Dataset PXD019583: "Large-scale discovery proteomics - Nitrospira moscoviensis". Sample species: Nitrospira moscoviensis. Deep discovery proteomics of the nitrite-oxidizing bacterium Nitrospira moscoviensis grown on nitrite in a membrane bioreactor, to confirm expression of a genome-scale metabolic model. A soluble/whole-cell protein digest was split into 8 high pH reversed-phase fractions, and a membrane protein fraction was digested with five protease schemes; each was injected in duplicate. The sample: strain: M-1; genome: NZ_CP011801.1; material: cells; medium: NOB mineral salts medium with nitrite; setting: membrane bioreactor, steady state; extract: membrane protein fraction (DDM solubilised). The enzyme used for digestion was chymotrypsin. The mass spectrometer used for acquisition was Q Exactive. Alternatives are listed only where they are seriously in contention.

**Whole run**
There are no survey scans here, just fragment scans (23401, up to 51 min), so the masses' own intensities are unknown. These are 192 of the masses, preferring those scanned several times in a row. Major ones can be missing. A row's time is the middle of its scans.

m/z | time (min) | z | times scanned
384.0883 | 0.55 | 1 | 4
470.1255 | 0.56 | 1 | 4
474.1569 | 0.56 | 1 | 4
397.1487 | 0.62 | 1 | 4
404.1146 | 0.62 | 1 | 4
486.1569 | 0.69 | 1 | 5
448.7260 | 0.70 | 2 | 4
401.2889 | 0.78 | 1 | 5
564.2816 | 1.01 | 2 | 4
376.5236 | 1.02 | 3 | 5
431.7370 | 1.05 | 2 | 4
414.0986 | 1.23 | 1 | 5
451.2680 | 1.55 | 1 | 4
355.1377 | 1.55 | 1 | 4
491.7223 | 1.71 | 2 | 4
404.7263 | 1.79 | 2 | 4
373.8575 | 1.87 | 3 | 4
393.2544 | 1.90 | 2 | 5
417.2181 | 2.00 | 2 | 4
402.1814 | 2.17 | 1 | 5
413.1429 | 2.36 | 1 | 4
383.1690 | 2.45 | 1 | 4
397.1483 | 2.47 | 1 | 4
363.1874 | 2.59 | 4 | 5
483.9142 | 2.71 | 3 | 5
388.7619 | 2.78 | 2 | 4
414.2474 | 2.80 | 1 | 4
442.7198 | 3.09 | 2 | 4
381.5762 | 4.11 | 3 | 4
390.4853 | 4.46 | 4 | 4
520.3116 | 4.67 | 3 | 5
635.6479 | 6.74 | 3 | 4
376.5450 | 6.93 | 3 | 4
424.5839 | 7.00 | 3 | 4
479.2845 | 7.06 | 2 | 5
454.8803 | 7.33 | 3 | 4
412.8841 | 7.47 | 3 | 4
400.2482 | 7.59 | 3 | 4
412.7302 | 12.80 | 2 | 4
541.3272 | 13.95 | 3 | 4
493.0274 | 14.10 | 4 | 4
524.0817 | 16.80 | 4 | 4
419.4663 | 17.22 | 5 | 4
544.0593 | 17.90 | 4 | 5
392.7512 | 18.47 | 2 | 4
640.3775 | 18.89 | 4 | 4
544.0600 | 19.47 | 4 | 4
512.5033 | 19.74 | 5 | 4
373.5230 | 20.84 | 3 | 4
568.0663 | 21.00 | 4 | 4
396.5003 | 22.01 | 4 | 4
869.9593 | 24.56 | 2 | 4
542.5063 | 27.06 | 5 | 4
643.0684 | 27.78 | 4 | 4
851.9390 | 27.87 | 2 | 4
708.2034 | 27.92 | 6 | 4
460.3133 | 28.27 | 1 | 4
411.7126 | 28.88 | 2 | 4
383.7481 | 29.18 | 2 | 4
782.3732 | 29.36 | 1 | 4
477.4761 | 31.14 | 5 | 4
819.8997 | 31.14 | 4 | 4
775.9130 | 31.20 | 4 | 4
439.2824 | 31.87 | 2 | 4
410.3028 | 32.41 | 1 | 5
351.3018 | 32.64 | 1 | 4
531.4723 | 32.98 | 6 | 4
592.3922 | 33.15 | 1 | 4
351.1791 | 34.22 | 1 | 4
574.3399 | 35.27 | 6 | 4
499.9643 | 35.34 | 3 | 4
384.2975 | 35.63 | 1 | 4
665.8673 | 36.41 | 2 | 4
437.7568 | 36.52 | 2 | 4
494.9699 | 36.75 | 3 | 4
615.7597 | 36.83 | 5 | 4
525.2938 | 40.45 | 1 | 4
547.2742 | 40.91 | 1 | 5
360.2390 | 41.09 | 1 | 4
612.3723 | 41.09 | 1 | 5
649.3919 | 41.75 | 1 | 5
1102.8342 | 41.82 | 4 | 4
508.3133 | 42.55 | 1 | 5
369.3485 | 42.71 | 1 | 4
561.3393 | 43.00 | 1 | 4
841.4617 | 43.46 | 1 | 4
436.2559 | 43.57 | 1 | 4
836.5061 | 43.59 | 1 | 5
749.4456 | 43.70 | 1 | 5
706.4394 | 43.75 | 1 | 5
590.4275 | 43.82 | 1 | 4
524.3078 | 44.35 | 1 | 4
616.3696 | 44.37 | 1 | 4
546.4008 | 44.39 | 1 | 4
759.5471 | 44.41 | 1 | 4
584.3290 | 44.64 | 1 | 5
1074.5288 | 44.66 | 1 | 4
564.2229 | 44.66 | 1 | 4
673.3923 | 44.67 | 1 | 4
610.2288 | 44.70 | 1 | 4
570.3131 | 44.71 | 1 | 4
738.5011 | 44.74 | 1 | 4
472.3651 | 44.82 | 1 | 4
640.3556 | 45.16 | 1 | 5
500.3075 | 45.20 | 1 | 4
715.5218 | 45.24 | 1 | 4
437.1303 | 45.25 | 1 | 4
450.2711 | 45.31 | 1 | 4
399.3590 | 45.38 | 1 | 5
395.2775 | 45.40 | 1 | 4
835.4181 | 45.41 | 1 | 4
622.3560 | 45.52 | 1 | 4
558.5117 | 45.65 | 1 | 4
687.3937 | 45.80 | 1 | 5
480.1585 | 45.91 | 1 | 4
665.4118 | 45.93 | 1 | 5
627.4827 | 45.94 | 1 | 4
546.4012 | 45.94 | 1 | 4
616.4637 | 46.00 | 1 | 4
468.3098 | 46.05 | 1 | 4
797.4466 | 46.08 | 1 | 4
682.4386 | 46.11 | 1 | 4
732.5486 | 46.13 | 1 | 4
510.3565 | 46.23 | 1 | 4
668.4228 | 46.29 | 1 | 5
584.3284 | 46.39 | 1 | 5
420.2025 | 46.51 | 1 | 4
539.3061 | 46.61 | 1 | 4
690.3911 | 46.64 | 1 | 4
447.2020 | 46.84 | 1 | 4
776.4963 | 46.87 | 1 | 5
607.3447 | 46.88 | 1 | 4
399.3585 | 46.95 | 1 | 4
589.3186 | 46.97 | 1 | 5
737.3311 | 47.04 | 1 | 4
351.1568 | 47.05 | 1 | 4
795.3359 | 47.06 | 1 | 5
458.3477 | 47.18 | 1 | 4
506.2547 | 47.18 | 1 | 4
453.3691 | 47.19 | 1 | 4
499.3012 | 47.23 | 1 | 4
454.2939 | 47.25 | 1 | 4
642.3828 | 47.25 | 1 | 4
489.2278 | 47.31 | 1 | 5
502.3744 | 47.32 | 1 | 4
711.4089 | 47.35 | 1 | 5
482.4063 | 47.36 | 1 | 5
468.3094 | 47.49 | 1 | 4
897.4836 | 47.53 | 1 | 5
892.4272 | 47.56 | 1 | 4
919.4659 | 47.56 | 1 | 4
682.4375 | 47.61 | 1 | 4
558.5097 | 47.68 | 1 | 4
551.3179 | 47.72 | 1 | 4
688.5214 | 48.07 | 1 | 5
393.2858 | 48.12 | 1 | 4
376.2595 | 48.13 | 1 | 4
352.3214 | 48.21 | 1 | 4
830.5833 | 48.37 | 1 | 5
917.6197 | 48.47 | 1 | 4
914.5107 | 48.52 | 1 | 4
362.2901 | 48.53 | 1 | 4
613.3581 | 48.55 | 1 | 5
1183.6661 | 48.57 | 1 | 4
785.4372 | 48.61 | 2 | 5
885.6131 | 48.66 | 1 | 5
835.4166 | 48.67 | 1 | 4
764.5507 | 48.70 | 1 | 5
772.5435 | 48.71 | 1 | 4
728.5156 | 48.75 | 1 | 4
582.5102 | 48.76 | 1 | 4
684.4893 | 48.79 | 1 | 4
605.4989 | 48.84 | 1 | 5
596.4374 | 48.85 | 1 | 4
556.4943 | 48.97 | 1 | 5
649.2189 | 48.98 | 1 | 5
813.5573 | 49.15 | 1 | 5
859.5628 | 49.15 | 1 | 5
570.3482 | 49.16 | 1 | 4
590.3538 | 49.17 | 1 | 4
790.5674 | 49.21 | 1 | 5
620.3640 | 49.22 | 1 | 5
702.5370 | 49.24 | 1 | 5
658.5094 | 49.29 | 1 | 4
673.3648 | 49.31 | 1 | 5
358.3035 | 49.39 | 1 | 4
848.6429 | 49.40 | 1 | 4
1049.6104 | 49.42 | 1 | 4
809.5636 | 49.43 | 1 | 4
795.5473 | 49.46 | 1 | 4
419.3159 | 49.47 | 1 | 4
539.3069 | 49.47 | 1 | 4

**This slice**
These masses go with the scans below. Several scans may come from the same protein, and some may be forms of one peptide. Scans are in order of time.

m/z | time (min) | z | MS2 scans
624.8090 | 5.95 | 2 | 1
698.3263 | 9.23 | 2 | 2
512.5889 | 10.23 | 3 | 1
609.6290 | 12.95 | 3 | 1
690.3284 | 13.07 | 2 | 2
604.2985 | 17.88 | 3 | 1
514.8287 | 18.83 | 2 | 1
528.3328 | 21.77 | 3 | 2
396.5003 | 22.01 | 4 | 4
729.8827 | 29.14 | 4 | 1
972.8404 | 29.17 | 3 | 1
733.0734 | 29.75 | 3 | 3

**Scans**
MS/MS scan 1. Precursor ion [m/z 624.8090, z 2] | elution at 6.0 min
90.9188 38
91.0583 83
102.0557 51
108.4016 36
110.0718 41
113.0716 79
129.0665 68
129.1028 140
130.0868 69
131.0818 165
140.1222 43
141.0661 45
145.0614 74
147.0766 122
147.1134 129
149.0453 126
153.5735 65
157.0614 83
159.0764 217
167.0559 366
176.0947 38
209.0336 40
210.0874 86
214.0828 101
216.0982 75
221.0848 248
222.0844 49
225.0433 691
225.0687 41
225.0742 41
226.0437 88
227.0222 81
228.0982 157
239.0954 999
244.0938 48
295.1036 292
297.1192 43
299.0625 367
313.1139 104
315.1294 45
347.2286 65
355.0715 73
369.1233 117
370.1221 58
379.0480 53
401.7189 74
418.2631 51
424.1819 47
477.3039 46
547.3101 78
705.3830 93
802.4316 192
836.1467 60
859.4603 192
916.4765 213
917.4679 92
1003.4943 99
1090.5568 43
Top candidate: ASSSGGPGTEATVK
Probability correct: 99%
Explained peaks:
E immonium: 102.0557
y1-H2O: 129.1028
y1-NH3: 130.0868
a2: 131.0818
b2-H2O: 141.0661
y1: 147.1134
b2: 159.0764
b3-H2O: 228.0982
b4-H2O: 315.1294
y3: 347.2286
y8++: 401.7189
y4: 418.2631
y5: 547.3101
y7: 705.3830
y8: 802.4316
y9: 859.4603
y10: 916.4765
y11: 1003.4943
y12: 1090.5568

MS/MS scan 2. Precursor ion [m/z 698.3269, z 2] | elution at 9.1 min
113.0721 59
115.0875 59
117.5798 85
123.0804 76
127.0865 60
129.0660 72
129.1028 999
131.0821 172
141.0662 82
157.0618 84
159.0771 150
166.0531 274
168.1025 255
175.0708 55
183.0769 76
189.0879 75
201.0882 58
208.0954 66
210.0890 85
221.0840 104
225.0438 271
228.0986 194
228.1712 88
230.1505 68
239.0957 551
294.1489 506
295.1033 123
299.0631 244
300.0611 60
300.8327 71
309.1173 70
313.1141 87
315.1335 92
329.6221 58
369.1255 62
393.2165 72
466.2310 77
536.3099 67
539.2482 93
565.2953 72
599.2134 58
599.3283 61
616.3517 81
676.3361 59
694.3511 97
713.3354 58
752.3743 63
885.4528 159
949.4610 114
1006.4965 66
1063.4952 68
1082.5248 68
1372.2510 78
Against scan 1, the neutral mass is about 147.04 Da heavier. The peaks in common include scan 1's b2. Shifted by that mass: scan 1's y1 to 294.1489 (y2 here), y4 to 565.2953 (y5 here), y5 to 694.3511 (y6 here), y8 to 949.4610 (y9 here), y9 to 1006.4965 (y10 here).
Top candidate: ASSSGGPGTEATVKM(ox)
Probability correct: 99%
Explained peaks:
a2: 131.0821
b2-H2O: 141.0662
b2: 159.0771
y1: 166.0531
b3-H2O: 228.0986
y2-CH4SO: 230.1505
y2: 294.1489
b4-H2O: 315.1335
y3: 393.2165
y9-H2O++: 466.2310
y5: 565.2953
y6-H2O: 676.3361
y6: 694.3511
y9: 949.4610
y10: 1006.4965
y11: 1063.4952

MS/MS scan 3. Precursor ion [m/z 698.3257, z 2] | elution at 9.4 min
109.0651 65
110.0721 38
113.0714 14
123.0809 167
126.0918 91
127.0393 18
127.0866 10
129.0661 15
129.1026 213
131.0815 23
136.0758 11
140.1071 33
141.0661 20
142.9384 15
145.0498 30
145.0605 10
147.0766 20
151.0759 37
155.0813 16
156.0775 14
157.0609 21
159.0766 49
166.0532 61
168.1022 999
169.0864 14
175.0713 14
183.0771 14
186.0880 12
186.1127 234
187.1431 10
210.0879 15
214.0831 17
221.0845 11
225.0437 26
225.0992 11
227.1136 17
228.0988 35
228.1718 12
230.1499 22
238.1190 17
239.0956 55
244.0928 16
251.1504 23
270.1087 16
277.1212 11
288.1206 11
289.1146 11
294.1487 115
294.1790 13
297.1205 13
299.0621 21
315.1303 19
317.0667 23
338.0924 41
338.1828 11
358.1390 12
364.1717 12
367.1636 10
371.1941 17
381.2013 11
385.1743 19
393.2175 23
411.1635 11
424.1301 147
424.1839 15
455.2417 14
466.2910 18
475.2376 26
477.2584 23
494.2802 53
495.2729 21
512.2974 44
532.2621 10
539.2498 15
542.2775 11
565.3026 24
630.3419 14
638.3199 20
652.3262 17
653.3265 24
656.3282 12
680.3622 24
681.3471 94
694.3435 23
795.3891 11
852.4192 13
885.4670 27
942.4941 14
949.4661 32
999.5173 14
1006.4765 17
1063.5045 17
Same precursor as scan 2 and at about the same time. The peaks in common include that scan's b2, y1, y2, y3, y5, y6, y9 and y11.
Top candidate: ASSSGGPGTEATVKM(ox)
Probability correct: 90%
Explained peaks:
a2: 131.0815
b2-H2O: 141.0661
b2: 159.0766
y1: 166.0532
b3-H2O: 228.0988
y2-CH4SO: 230.1499
y2-NH3: 277.1212
y2: 294.1487
b4-H2O: 315.1303
y3: 393.2175
y9++: 475.2376
y11++: 532.2621
y5: 565.3026
y6-CH4SO: 630.3419
y6: 694.3435
y7: 795.3891
y8: 852.4192
y9-CH4SO: 885.4670
y10-CH4SO: 942.4941
y9: 949.4661
y11-CH4SO: 999.5173
y11: 1063.5045

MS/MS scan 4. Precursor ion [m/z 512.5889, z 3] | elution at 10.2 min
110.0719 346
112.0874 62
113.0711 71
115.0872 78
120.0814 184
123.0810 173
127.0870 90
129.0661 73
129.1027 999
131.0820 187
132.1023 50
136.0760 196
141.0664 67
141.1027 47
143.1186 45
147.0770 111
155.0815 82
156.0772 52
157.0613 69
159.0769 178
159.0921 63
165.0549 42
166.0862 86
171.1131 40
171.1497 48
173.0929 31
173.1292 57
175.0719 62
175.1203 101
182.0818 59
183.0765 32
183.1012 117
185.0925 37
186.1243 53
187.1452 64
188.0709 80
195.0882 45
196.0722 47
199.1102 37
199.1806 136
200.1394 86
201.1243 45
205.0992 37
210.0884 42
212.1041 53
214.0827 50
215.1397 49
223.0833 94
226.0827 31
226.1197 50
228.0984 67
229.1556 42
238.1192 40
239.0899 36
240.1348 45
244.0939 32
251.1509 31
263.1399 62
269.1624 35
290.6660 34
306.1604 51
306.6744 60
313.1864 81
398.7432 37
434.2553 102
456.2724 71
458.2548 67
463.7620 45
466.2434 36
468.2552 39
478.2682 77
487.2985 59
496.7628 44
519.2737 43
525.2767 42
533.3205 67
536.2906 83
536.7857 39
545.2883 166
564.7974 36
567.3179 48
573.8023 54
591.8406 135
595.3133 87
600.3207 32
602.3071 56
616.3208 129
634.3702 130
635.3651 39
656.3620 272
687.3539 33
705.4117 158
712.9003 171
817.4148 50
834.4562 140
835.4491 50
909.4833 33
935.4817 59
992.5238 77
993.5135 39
Compared with scan 1, this peptide measures about 287.14 Da heavier. Shared peaks include scan 1's b2. Shifted by that mass: scan 1's y1 to 434.2553 (y3 here), y3 to 634.3702 (y5 here), y4 to 705.4117 (y6 here), y5 to 834.4562 (y7 here), y7 to 992.5238 (y9 here).
Top candidate: ASSSGGPGTEATVKMR
Probability correct: 99%
Explained peaks:
R-NH3 immonium: 112.0874
a2: 131.0820
b2-H2O: 141.0664
b2: 159.0769
y1: 175.1203
internal GGP: 212.1041
b3-H2O: 228.0984
y2: 306.1604
y3: 434.2553
y8++: 468.2552
y9++: 496.7628
y4: 533.3205
y10-H2O++: 536.2906
y10-NH3++: 536.7857
y10++: 545.2883
y11-H2O++: 564.7974
y11++: 573.8023
y12++: 602.3071
y5: 634.3702
y6: 705.4117
y7-NH3: 817.4148
y7: 834.4562
y8: 935.4817
y9: 992.5238

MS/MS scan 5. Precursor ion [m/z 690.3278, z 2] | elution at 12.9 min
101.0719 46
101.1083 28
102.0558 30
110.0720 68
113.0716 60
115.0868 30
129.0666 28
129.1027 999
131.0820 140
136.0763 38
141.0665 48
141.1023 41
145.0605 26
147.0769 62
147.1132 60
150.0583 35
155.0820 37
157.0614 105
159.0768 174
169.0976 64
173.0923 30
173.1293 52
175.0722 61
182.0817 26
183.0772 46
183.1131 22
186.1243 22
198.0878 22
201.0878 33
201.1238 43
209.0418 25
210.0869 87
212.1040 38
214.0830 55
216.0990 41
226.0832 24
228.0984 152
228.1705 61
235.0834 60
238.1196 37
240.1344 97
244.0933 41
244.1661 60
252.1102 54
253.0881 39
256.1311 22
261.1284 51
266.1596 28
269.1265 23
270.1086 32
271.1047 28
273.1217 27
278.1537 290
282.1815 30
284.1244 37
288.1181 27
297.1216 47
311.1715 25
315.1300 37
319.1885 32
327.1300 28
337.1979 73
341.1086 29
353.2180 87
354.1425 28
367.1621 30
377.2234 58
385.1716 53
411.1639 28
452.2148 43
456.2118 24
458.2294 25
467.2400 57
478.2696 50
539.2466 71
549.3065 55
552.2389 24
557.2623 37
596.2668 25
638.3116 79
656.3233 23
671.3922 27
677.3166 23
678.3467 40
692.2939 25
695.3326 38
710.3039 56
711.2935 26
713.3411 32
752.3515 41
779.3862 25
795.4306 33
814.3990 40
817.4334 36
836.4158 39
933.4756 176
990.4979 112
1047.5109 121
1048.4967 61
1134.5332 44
Compared with scan 3, the neutral mass is about 16.00 Da lighter. Recurring here: scan 3's b2. Shifted by that mass: scan 3's y1 to 150.0583, y2 to 278.1537, y3 to 377.2234, y5 to 549.3065, y6 to 678.3467.
Top candidate: ASSSGGPGTEATVKM
Probability correct: 99%
Explained peaks:
K immonium: 101.1083
E immonium: 102.0558
a2: 131.0820
b2-H2O: 141.0665
y1: 150.0583
b2: 159.0768
internal GGP: 212.1040
b3-H2O: 228.0984
internal PGT-H2O: 238.1196
internal PGT: 256.1311
y2-NH3: 261.1284
internal GGPG: 269.1265
internal GTE-H2O: 270.1086
y2: 278.1537
internal GTE: 288.1181
b4-H2O: 315.1300
y3: 377.2234
internal PGTE: 385.1716
internal PGTEA: 456.2118
y9-H2O++: 458.2294
y9++: 467.2400
y4: 478.2696
y5: 549.3065
y6: 678.3467
y7: 779.3862
y8: 836.4158
y9: 933.4756
y10: 990.4979
y11: 1047.5109
y12: 1134.5332

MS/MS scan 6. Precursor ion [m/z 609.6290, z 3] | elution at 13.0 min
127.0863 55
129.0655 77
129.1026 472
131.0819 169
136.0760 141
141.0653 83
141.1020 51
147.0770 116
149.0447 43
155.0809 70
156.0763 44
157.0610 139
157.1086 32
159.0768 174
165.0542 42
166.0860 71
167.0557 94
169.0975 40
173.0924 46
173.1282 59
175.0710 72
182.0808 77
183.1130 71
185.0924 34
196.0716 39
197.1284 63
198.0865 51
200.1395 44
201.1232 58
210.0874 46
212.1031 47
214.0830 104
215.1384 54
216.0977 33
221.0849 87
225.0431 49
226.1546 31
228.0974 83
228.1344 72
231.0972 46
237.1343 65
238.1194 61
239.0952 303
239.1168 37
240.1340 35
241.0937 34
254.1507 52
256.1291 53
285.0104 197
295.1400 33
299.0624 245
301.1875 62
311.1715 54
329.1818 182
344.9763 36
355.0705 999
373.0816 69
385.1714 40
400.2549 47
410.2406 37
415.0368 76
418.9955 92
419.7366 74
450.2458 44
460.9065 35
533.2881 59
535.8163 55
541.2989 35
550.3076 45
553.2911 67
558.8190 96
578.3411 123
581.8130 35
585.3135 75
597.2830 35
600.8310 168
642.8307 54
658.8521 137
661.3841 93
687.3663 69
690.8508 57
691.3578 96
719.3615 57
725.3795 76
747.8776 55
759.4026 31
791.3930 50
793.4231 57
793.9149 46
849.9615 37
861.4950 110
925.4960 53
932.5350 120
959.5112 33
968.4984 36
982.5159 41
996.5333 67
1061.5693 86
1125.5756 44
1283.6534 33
Compared with scan 2, this peptide measures about 431.23 Da heavier. The peaks in common include scan 2's b2. Moved by the same mass: that scan's y1 to 597.2830 (y5 here), y2 to 725.3795 (y6 here), y5 to 996.5333 (y9 here), y6 to 1125.5756 (y10 here).
Top candidate: ASSSGGPGTEATVKM(ox)RGAF
Probability correct: 90%
Explained peaks:
a2: 131.0819
b2-H2O: 141.0653
b2: 159.0768
y1: 166.0860
b3-H2O: 228.0974
y4: 450.2458
y5-CH4SO: 533.2881
y5: 597.2830
y13-CH4SO++: 658.8521
y6-CH4SO: 661.3841
y14-CH4SO++: 687.3663
y13++: 690.8508
y14++: 719.3615
y6: 725.3795
y15++: 747.8776
y16++: 791.3930
y8-CH4SO: 861.4950
y8: 925.4960
y9-CH4SO: 932.5350
y9: 996.5333
y10: 1125.5756
y12: 1283.6534

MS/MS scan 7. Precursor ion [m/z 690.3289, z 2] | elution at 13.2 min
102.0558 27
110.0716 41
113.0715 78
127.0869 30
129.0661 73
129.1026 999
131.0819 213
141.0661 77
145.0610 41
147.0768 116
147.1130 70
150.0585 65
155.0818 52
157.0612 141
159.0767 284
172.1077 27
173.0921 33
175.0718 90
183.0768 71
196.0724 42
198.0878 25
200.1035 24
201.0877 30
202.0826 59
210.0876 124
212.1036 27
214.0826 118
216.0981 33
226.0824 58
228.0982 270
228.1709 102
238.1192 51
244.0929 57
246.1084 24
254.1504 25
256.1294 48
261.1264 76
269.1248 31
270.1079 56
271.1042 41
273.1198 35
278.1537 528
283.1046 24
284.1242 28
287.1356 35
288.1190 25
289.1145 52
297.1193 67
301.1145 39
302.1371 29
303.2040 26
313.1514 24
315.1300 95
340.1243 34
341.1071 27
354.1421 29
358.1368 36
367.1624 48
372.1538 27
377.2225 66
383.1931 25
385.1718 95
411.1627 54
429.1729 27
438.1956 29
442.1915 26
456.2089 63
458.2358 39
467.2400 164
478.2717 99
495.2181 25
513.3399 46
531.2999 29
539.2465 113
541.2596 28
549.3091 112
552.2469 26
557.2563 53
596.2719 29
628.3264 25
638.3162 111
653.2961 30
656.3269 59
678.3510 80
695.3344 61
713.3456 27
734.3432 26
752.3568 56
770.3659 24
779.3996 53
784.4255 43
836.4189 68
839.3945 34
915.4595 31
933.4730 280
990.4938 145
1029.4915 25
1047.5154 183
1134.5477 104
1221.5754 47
The same precursor as scan 5 and at about the same time. Shared peaks include that scan's y6, y7, y8, y9, y9++, y10, y11 and y12.
Top candidate: ASSSGGPGTEATVKM
Probability correct: 99%
Explained peaks:
E immonium: 102.0558
internal GP-CO: 127.0869
a2: 131.0819
b2-H2O: 141.0661
internal SG: 145.0610
internal SS-CO: 147.0768
y1: 150.0585
internal GP: 155.0818
internal SS-H2O: 157.0612
b2: 159.0767
internal AT: 173.0921
internal SS: 175.0718
internal EA-H2O: 183.0768
internal EA: 201.0877
internal SGG: 202.0826
internal GGP: 212.1036
b3-H2O: 228.0982
internal VK: 228.1709
internal PGT-H2O: 238.1192
b3: 246.1084
internal PGT: 256.1294
y2-NH3: 261.1264
internal GGPG: 269.1248
internal GTE-H2O: 270.1079
y2: 278.1537
internal TEA-H2O: 284.1242
internal GTE: 288.1190
internal SSGG: 289.1145
internal TEA: 302.1371
internal GPGT: 313.1514
b4-H2O: 315.1300
b5-H2O: 372.1538
y3: 377.2225
internal PGTE: 385.1718
b6-H2O: 429.1729
internal PGTEA: 456.2089
y9-H2O++: 458.2358
y9++: 467.2400
y4: 478.2717
y5-H2O: 531.2999
y5: 549.3091
internal PGTEAT: 557.2563
y6: 678.3510
y7: 779.3996
y8: 836.4189
y9-H2O: 915.4595
y9: 933.4730
y10: 990.4938
y11: 1047.5154
y12: 1134.5477
y13: 1221.5754

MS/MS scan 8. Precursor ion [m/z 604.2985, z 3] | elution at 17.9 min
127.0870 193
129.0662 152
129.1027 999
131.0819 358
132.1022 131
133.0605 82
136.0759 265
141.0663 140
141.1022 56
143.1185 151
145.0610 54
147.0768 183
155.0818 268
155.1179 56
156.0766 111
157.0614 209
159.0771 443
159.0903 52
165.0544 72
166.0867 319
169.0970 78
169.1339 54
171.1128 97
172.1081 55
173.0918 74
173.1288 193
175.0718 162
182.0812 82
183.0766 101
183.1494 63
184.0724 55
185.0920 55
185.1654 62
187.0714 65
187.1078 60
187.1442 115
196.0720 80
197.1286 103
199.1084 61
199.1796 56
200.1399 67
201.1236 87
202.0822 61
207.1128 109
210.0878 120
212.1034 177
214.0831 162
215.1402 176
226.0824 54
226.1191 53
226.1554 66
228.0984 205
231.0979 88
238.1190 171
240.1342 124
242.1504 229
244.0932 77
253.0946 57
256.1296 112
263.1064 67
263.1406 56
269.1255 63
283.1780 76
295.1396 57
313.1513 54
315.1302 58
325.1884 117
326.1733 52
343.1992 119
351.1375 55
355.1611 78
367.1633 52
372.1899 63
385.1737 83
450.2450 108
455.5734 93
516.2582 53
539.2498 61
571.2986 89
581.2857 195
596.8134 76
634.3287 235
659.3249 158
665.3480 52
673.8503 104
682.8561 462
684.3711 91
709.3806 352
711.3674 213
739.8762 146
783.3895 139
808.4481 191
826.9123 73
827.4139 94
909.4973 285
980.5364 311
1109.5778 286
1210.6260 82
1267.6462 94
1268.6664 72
Against scan 6, the neutral mass is about 15.99 Da lighter. Shared peaks include scan 6's b2, y1 and y4. Moved by the same mass: scan 6's y5 to 581.2857, y6 to 709.3806, y8 to 909.4973, y9 to 980.5364, y10 to 1109.5778.
Top candidate: ASSSGGPGTEATVKMRGAF
Probability correct: 99%
Explained peaks:
a2: 131.0819
b2-H2O: 141.0663
b2: 159.0771
y1: 166.0867
internal SGG-H2O: 184.0724
internal SGG: 202.0822
internal GGP: 212.1034
b3-H2O: 228.0984
internal PGT-H2O: 238.1190
internal PGT: 256.1296
internal GGPG: 269.1255
internal GPGT: 313.1513
b4-H2O: 315.1302
internal PGTE: 385.1737
y4: 450.2450
y5: 581.2857
y11-H2O++: 596.8134
y12++: 634.3287
y13-H2O++: 673.8503
y13++: 682.8561
y6: 709.3806
y14++: 711.3674
y15++: 739.8762
y16++: 783.3895
y7: 808.4481
y17++: 826.9123
y17++ isotope: 827.4139
y8: 909.4973
y9: 980.5364
y10: 1109.5778
y11: 1210.6260
y12: 1267.6462

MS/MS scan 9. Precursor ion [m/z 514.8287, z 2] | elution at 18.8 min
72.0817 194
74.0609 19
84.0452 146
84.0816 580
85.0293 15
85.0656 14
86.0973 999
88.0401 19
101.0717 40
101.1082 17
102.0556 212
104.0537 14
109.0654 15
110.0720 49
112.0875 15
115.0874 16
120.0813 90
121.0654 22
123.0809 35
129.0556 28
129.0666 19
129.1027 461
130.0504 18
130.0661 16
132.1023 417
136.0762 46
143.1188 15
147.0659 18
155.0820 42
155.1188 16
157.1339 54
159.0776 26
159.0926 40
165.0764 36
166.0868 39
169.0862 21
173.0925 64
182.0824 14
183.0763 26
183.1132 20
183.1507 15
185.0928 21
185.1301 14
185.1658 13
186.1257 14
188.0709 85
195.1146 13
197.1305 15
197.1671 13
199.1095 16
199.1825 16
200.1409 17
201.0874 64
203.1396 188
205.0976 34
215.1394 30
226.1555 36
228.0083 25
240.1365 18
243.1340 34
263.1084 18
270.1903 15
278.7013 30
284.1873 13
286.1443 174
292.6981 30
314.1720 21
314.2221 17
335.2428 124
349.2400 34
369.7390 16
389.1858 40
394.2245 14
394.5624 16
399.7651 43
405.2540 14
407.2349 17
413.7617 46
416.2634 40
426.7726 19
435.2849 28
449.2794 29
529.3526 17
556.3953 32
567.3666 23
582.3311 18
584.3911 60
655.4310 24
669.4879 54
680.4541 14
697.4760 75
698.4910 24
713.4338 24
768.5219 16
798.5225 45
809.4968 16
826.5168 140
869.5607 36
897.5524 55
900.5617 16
Top candidate: KIRSVIEAL
Probability correct: 99%
Explained peaks:
V immonium: 72.0817
E-H2O immonium: 84.0452
K-NH3 immonium: 84.0816
L/I immonium: 86.0973
a1: 101.1082
E immonium: 102.0556
R-NH3 immonium: 112.0875
y1: 132.1023
y2-H2O: 185.1301
y2: 203.1396
b5-NH3++: 284.1873
b5++: 292.6981
y3-H2O: 314.1720
b6++: 349.2400
b7-NH3++: 405.2540
b7++: 413.7617
b8++: 449.2794
a5: 556.3953
b5-NH3: 567.3666
b5: 584.3911
b6-NH3: 680.4541
b6: 697.4760
a7: 798.5225
b7-NH3: 809.4968
b7: 826.5168
a8: 869.5607
b8: 897.5524
y8: 900.5617

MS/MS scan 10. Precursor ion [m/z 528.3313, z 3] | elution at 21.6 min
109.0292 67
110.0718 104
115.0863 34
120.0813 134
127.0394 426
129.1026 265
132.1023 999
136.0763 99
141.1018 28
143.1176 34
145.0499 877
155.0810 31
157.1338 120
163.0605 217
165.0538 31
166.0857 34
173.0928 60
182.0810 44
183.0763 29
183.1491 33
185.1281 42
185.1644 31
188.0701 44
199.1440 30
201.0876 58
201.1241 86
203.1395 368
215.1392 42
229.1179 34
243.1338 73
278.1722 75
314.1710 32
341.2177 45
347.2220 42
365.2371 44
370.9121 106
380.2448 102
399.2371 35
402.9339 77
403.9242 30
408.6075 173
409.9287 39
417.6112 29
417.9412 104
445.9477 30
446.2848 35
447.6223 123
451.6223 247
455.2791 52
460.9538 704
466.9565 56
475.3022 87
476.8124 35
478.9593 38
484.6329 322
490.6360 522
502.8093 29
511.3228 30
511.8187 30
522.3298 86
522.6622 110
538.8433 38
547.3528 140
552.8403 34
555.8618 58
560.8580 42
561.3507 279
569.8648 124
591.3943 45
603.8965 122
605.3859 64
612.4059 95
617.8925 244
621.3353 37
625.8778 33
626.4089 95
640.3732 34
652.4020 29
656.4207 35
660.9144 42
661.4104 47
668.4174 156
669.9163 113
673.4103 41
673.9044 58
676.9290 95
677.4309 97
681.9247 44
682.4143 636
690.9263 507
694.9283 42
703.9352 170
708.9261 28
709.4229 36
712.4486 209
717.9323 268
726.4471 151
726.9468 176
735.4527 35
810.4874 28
Compared with scan 9, the neutral mass is about 554.33 Da heavier. The peaks in common include scan 9's y1 and y2. Shifted by that mass, divided by the ion's charge: that scan's b5++ to 569.8648 (b9++ here), b6++ to 626.4089 (b10++ here), b7++ to 690.9263 (b11++ here), b8++ to 726.4471 (b12++ here).
Top candidate: IERRKIRSVIEAL
Probability correct: 99%
Explained peaks:
y1: 132.1023
y2-H2O: 185.1281
y2: 203.1395
a2: 215.1392
b2: 243.1338
b4++: 278.1722
y3-H2O: 314.1710
b3: 399.2371
y11+++: 447.6223
b7++: 476.8124
y12+++: 490.6360
b8-H2O++: 511.3228
b8-NH3++: 511.8187
precursor-H2O+++: 522.3298
precursor-NH3+++: 522.6622
b9-H2O++: 560.8580
b9-NH3++: 561.3507
b9++: 569.8648
b10-NH3++: 617.8925
b10++: 626.4089
b11-H2O++: 681.9247
b11-NH3++: 682.4143
b11++: 690.9263
b12-NH3++: 717.9323
b12++: 726.4471
y12-NH3++: 726.9468
y12++: 735.4527

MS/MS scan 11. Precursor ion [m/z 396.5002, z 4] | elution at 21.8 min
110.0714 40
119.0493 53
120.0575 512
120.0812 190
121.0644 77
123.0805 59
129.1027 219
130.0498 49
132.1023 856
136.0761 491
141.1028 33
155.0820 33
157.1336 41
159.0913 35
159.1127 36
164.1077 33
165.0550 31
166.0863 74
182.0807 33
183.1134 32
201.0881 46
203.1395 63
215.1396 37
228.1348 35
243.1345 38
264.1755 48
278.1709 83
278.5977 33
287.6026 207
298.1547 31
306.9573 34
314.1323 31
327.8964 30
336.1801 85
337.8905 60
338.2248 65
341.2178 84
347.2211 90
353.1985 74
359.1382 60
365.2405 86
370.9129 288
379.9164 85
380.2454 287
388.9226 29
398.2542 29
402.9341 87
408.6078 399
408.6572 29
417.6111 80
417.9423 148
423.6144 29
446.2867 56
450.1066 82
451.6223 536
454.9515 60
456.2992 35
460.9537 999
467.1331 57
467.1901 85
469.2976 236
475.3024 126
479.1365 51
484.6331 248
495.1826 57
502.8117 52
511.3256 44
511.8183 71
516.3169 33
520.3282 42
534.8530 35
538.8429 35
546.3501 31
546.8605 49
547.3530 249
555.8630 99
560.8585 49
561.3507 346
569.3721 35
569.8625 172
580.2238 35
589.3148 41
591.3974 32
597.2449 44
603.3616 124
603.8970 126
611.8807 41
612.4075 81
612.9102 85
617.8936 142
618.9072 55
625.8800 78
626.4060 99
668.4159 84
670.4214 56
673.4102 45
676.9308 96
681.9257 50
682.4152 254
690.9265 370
Same neutral mass as scan 10, at another charge and at about the same time. Shared peaks include scan 10's b2, b4++, b9++, b10++, b11++, y1 and y2.
Top candidate: IERRKIRSVIEAL
Probability correct: 98%
Explained peaks:
y1: 132.1023
y2: 203.1395
a2: 215.1396
b2: 243.1345
b4++: 278.1709
b8+++: 347.2211
b9+++: 380.2454
b10+++: 417.9423
b11+++: 460.9537
b12+++: 484.6331
b8-H2O++: 511.3256
b8-NH3++: 511.8183
b8++: 520.3282
b9-H2O++: 560.8585
b9-NH3++: 561.3507
b9++: 569.8625
b10-NH3++: 617.8936
b10++: 626.4060
b11-H2O++: 681.9257
b11-NH3++: 682.4152
b11++: 690.9265

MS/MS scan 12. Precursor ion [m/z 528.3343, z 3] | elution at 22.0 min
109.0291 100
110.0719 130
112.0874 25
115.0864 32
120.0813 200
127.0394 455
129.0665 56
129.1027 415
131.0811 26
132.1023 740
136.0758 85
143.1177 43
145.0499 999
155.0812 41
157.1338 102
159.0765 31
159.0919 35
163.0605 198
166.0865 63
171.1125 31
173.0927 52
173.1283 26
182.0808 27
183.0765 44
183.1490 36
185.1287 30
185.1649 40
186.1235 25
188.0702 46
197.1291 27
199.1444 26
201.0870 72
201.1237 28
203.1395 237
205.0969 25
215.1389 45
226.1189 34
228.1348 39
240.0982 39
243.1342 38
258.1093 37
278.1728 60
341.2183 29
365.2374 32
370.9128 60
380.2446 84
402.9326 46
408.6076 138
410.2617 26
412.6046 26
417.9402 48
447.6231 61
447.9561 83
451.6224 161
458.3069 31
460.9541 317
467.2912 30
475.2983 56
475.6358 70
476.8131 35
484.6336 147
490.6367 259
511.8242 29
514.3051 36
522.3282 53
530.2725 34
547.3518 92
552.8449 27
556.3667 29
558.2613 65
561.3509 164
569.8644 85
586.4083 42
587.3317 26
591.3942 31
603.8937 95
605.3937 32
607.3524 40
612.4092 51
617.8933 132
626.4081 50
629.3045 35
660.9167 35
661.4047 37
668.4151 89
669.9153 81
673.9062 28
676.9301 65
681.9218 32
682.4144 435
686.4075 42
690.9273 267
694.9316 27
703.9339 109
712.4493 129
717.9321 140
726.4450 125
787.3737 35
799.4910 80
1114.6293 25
The same precursor as scan 10 and at about the same time. Shared peaks include that scan's b9++, b10++, b11++, b12++, y1, y2, y11+++ and y12+++.
Top candidate: IERRKIRSVIEAL
Probability correct: 90%
Explained peaks:
R-NH3 immonium: 112.0874
y1: 132.1023
y2-H2O: 185.1287
y2: 203.1395
a2: 215.1389
b2: 243.1342
b4++: 278.1728
y11+++: 447.6231
y11+++ isotope: 447.9561
b7++: 476.8131
y12+++: 490.6367
precursor-H2O+++: 522.3282
b9-NH3++: 561.3509
b9++: 569.8644
b10-NH3++: 617.8933
b10++: 626.4081
b11-H2O++: 681.9218
b11-NH3++: 682.4144
b11++: 690.9273
b12-NH3++: 717.9321
b12++: 726.4450

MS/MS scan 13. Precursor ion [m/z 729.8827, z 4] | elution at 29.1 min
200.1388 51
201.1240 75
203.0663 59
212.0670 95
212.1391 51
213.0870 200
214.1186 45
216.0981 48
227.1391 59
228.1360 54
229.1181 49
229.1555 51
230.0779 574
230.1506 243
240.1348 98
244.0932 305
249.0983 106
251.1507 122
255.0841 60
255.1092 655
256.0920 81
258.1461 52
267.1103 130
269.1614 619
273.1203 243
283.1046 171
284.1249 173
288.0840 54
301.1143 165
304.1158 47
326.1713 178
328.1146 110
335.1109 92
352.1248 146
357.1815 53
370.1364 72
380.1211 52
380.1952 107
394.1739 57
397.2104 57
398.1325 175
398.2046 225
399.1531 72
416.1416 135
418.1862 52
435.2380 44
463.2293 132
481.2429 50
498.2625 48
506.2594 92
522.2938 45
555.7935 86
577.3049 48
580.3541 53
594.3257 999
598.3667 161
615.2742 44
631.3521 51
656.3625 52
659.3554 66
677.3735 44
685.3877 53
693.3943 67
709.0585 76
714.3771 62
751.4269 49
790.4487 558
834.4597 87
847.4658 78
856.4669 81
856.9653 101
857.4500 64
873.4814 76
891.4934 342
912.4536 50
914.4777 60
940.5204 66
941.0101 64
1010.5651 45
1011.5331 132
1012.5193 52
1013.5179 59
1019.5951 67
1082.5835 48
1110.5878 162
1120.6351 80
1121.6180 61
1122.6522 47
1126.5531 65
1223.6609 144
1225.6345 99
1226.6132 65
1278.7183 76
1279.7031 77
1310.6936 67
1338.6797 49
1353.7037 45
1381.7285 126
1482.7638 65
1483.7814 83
Top candidate: GDGADPDAIETREVVISATKTPVPVEHL
Probability correct: 90%
Explained peaks:
internal IS: 201.1240
b3-H2O: 212.0670
internal TK-H2O: 212.1391
internal DP: 213.0870
internal EV: 229.1181
b3: 230.0779
internal TK: 230.1506
y4-H2O++: 240.1348
internal DGA: 244.0932
internal EH-H2O: 249.0983
y2-H2O: 251.1507
internal EH: 267.1103
y2: 269.1614
a4: 273.1203
b4-H2O: 283.1046
internal ADP: 284.1249
b4: 301.1143
internal PVE: 326.1713
internal DPD: 328.1146
y3-H2O: 380.1952
internal PDAI: 397.2104
b5-H2O: 398.1325
y3: 398.2046
internal ADPD: 399.1531
b5: 416.1416
internal PVEH: 463.2293
internal PVPVE: 522.2938
y5: 594.3257
internal PVPVEH: 659.3554
y6: 693.3943
y7: 790.4487
y23+++: 834.4597
y8-H2O: 873.4814
y8: 891.4934
b20++: 1013.5179
y9: 1019.5951
y10: 1120.6351
y12: 1278.7183

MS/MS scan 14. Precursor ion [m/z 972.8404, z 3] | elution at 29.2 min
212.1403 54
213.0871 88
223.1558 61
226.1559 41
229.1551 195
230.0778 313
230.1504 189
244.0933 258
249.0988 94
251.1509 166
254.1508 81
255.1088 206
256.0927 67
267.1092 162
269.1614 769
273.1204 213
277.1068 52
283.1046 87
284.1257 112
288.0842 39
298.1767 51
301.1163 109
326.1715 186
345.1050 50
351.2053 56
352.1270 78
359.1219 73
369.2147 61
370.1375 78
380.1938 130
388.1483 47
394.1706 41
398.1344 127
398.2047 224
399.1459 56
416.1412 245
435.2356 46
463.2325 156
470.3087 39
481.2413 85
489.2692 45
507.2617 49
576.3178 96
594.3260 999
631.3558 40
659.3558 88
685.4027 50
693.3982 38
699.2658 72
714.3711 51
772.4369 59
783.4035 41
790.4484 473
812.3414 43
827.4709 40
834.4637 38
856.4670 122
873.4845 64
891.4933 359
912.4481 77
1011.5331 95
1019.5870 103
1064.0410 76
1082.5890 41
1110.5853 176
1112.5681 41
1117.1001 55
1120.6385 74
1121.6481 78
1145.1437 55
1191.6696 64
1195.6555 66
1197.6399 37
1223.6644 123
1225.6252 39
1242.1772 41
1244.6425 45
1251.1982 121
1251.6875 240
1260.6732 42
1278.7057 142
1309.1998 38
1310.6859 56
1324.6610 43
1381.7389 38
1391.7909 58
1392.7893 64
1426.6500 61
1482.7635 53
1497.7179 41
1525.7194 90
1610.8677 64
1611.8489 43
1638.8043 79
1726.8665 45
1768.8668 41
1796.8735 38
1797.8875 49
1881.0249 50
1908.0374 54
The same neutral mass as scan 13, in a different charge state and at about the same time. Shared peaks include scan 13's y3, y5, y6, y7, y8, y9, y10 and y12.
Top candidate: GDGADPDAIETREVVISATKTPVPVEHL
Probability correct: 99%
Explained peaks:
internal TK-H2O: 212.1403
internal DP: 213.0871
b3: 230.0778
internal TK: 230.1504
internal DGA: 244.0933
internal EH-H2O: 249.0988
y2-H2O: 251.1509
internal EH: 267.1092
y2: 269.1614
a4: 273.1204
b4-H2O: 283.1046
internal ADP: 284.1257
internal TPV: 298.1767
b4: 301.1163
internal PVE: 326.1715
internal DGAD: 359.1219
y3-H2O: 380.1938
a5: 388.1483
b5-H2O: 398.1344
y3: 398.2047
b5: 416.1412
internal PVEH: 463.2325
y5-H2O: 576.3178
y5: 594.3260
internal PVPVEH: 659.3558
y6: 693.3982
b8: 699.2658
y7-H2O: 772.4369
y7: 790.4484
b9: 812.3414
y8-H2O: 873.4845
y8: 891.4933
y9: 1019.5870
b21++: 1064.0410
b22++: 1112.5681
y10: 1120.6385
y10 isotope: 1121.6481
y21++: 1145.1437
y11: 1191.6696
y23-H2O++: 1242.1772
y23++: 1251.1982
y12: 1278.7057
b26++: 1324.6610
y13: 1391.7909
y13 isotope: 1392.7893
b14: 1426.6500
a15: 1497.7179
b15: 1525.7194
b16: 1638.8043
a18: 1768.8668
b18: 1796.8735
b18 isotope: 1797.8875

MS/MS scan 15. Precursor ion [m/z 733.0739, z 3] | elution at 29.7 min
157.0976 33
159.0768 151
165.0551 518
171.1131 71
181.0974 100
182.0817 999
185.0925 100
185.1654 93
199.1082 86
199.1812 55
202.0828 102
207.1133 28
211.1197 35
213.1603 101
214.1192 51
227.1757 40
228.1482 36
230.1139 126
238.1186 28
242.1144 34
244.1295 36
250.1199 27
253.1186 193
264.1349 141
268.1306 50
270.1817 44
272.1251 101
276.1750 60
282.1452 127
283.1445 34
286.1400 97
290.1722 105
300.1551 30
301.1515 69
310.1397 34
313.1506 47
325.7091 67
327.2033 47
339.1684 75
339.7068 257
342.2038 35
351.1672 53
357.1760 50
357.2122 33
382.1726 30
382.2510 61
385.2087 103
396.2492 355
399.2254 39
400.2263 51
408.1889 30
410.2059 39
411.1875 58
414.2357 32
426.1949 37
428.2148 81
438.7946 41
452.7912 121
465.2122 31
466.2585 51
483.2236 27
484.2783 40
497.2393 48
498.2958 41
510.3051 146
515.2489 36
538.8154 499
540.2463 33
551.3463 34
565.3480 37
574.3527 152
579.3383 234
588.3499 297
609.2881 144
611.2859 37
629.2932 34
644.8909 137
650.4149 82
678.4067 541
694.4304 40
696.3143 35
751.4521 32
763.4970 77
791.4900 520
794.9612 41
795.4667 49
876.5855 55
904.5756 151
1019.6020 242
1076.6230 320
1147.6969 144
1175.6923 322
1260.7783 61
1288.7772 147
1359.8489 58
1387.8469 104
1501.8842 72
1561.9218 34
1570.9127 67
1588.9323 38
Top candidate: ARHTLVLIDGVIVNSPTTGAY
Probability correct: 99%
Explained peaks:
internal GV: 157.0976
internal TG: 159.0768
internal PT-CO: 171.1131
internal PT-H2O: 181.0974
y1: 182.0817
internal SP: 185.0925
internal LV-CO: 185.1654
internal PT: 199.1082
internal LI-CO: 199.1812
internal NS: 202.0828
b2-NH3: 211.1197
internal LV: 213.1603
internal VN: 214.1192
internal LI: 227.1757
b2: 228.1482
internal TGA: 230.1139
y2: 253.1186
internal GVI: 270.1817
internal DGV: 272.1251
internal PTT-H2O: 282.1452
internal IDG: 286.1400
b5++: 290.1722
internal PTT: 300.1551
internal VNS: 301.1515
y3: 310.1397
internal IVN: 327.2033
b6++: 339.7068
internal LID: 342.2038
internal PTTG: 357.1760
internal IDGV: 385.2087
b7++: 396.2492
internal LIDG: 399.2254
y4: 411.1875
internal IVNS: 414.2357
internal PTTGA: 428.2148
b8++: 452.7912
b9++: 510.3051
b10++: 538.8154
a5: 551.3463
b5: 579.3383
b11++: 588.3499
y6: 609.2881
b12++: 644.8909
a6: 650.4149
b6: 678.4067
b13++: 694.4304
b14++: 751.4521
a7: 763.4970
b7: 791.4900
b15++: 794.9612
b15++ isotope: 795.4667
a8: 876.5855
b8: 904.5756
b9: 1019.6020
b10: 1076.6230
a11: 1147.6969
b11: 1175.6923
a12: 1260.7783
b12: 1288.7772
a13: 1359.8489
b13: 1387.8469
b14: 1501.8842
b15-H2O: 1570.9127
b15: 1588.9323

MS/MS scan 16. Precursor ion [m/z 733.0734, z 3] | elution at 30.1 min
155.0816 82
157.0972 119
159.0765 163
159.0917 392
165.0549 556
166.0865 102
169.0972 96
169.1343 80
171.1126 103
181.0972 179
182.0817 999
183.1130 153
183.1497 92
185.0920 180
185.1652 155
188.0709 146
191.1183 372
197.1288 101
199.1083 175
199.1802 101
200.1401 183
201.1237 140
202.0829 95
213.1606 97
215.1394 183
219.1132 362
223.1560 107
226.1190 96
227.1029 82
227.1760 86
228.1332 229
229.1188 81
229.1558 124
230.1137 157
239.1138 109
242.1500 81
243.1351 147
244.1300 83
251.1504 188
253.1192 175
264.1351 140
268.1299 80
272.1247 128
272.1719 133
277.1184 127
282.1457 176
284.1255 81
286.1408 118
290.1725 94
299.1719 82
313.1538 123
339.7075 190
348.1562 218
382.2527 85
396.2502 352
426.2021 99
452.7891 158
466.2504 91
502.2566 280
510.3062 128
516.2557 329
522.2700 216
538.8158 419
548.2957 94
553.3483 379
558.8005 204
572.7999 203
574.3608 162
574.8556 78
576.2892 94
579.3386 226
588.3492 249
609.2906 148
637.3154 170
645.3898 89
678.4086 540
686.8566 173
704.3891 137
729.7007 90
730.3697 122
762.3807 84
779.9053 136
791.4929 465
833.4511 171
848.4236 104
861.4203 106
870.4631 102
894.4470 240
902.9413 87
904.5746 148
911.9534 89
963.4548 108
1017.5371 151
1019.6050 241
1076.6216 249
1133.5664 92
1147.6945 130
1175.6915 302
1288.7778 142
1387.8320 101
Same precursor as scan 15 and at about the same time. Recurring here: that scan's b10++, b11, b11++, b12, b13, y1, y2 and y6.
Top candidate: ARHTLVLIDGVIVNSPTTGAY
Probability correct: 99%
Explained peaks:
y1: 182.0817
internal TGA: 230.1137
y2: 253.1192
internal DGV: 272.1247
internal IDG: 286.1408
b5++: 290.1725
b6++: 339.7075
b7++: 396.2502
b8++: 452.7891
b4: 466.2504
b9++: 510.3062
b10++: 538.8158
b5: 579.3386
b11++: 588.3492
y6: 609.2906
b6: 678.4086
b7: 791.4929
b8: 904.5746
b9: 1019.6050
b10: 1076.6216
a11: 1147.6945
b11: 1175.6915
b12: 1288.7778
b13: 1387.8320

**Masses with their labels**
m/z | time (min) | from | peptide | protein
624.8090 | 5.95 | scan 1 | ASSSGGPGTEATVK | Putative Vitamin B12 transporter BtuB (A0A0K2GBC1)
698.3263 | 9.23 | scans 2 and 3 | ASSSGGPGTEATVKM(ox) | Putative Vitamin B12 transporter BtuB (A0A0K2GBC1)
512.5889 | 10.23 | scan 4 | ASSSGGPGTEATVKMR | Putative Vitamin B12 transporter BtuB (A0A0K2GBC1)
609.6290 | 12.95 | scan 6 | ASSSGGPGTEATVKM(ox)RGAF | Putative Vitamin B12 transporter BtuB (A0A0K2GBC1)
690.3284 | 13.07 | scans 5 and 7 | ASSSGGPGTEATVKM | Putative Vitamin B12 transporter BtuB (A0A0K2GBC1)
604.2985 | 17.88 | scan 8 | ASSSGGPGTEATVKMRGAF | Putative Vitamin B12 transporter BtuB (A0A0K2GBC1)
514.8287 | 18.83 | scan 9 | KIRSVIEAL | Putative Vitamin B12 transporter BtuB (A0A0K2GBC1)
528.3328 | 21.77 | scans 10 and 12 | IERRKIRSVIEAL | Putative Vitamin B12 transporter BtuB (A0A0K2GBC1)
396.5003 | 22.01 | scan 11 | IERRKIRSVIEAL | Putative Vitamin B12 transporter BtuB (A0A0K2GBC1)
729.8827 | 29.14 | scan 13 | GDGADPDAIETREVVISATKTPVPVEHL | Putative Vitamin B12 transporter BtuB (A0A0K2GBC1)
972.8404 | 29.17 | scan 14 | GDGADPDAIETREVVISATKTPVPVEHL | Putative Vitamin B12 transporter BtuB (A0A0K2GBC1)
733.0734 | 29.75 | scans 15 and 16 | ARHTLVLIDGVIVNSPTTGAY | Putative Vitamin B12 transporter BtuB (A0A0K2GBC1)

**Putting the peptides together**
- Scans 1, 2, 3, 4, 5, 6, 7, 8, 9, 10, 11, 12, 13, 14, 15 and 16: 8 peptides of Putative Vitamin B12 transporter BtuB (NITMOv2_1830, A0A0K2GBC1). These scans cover residues 31-58, 70-82 and 90-129 of its 674 residues.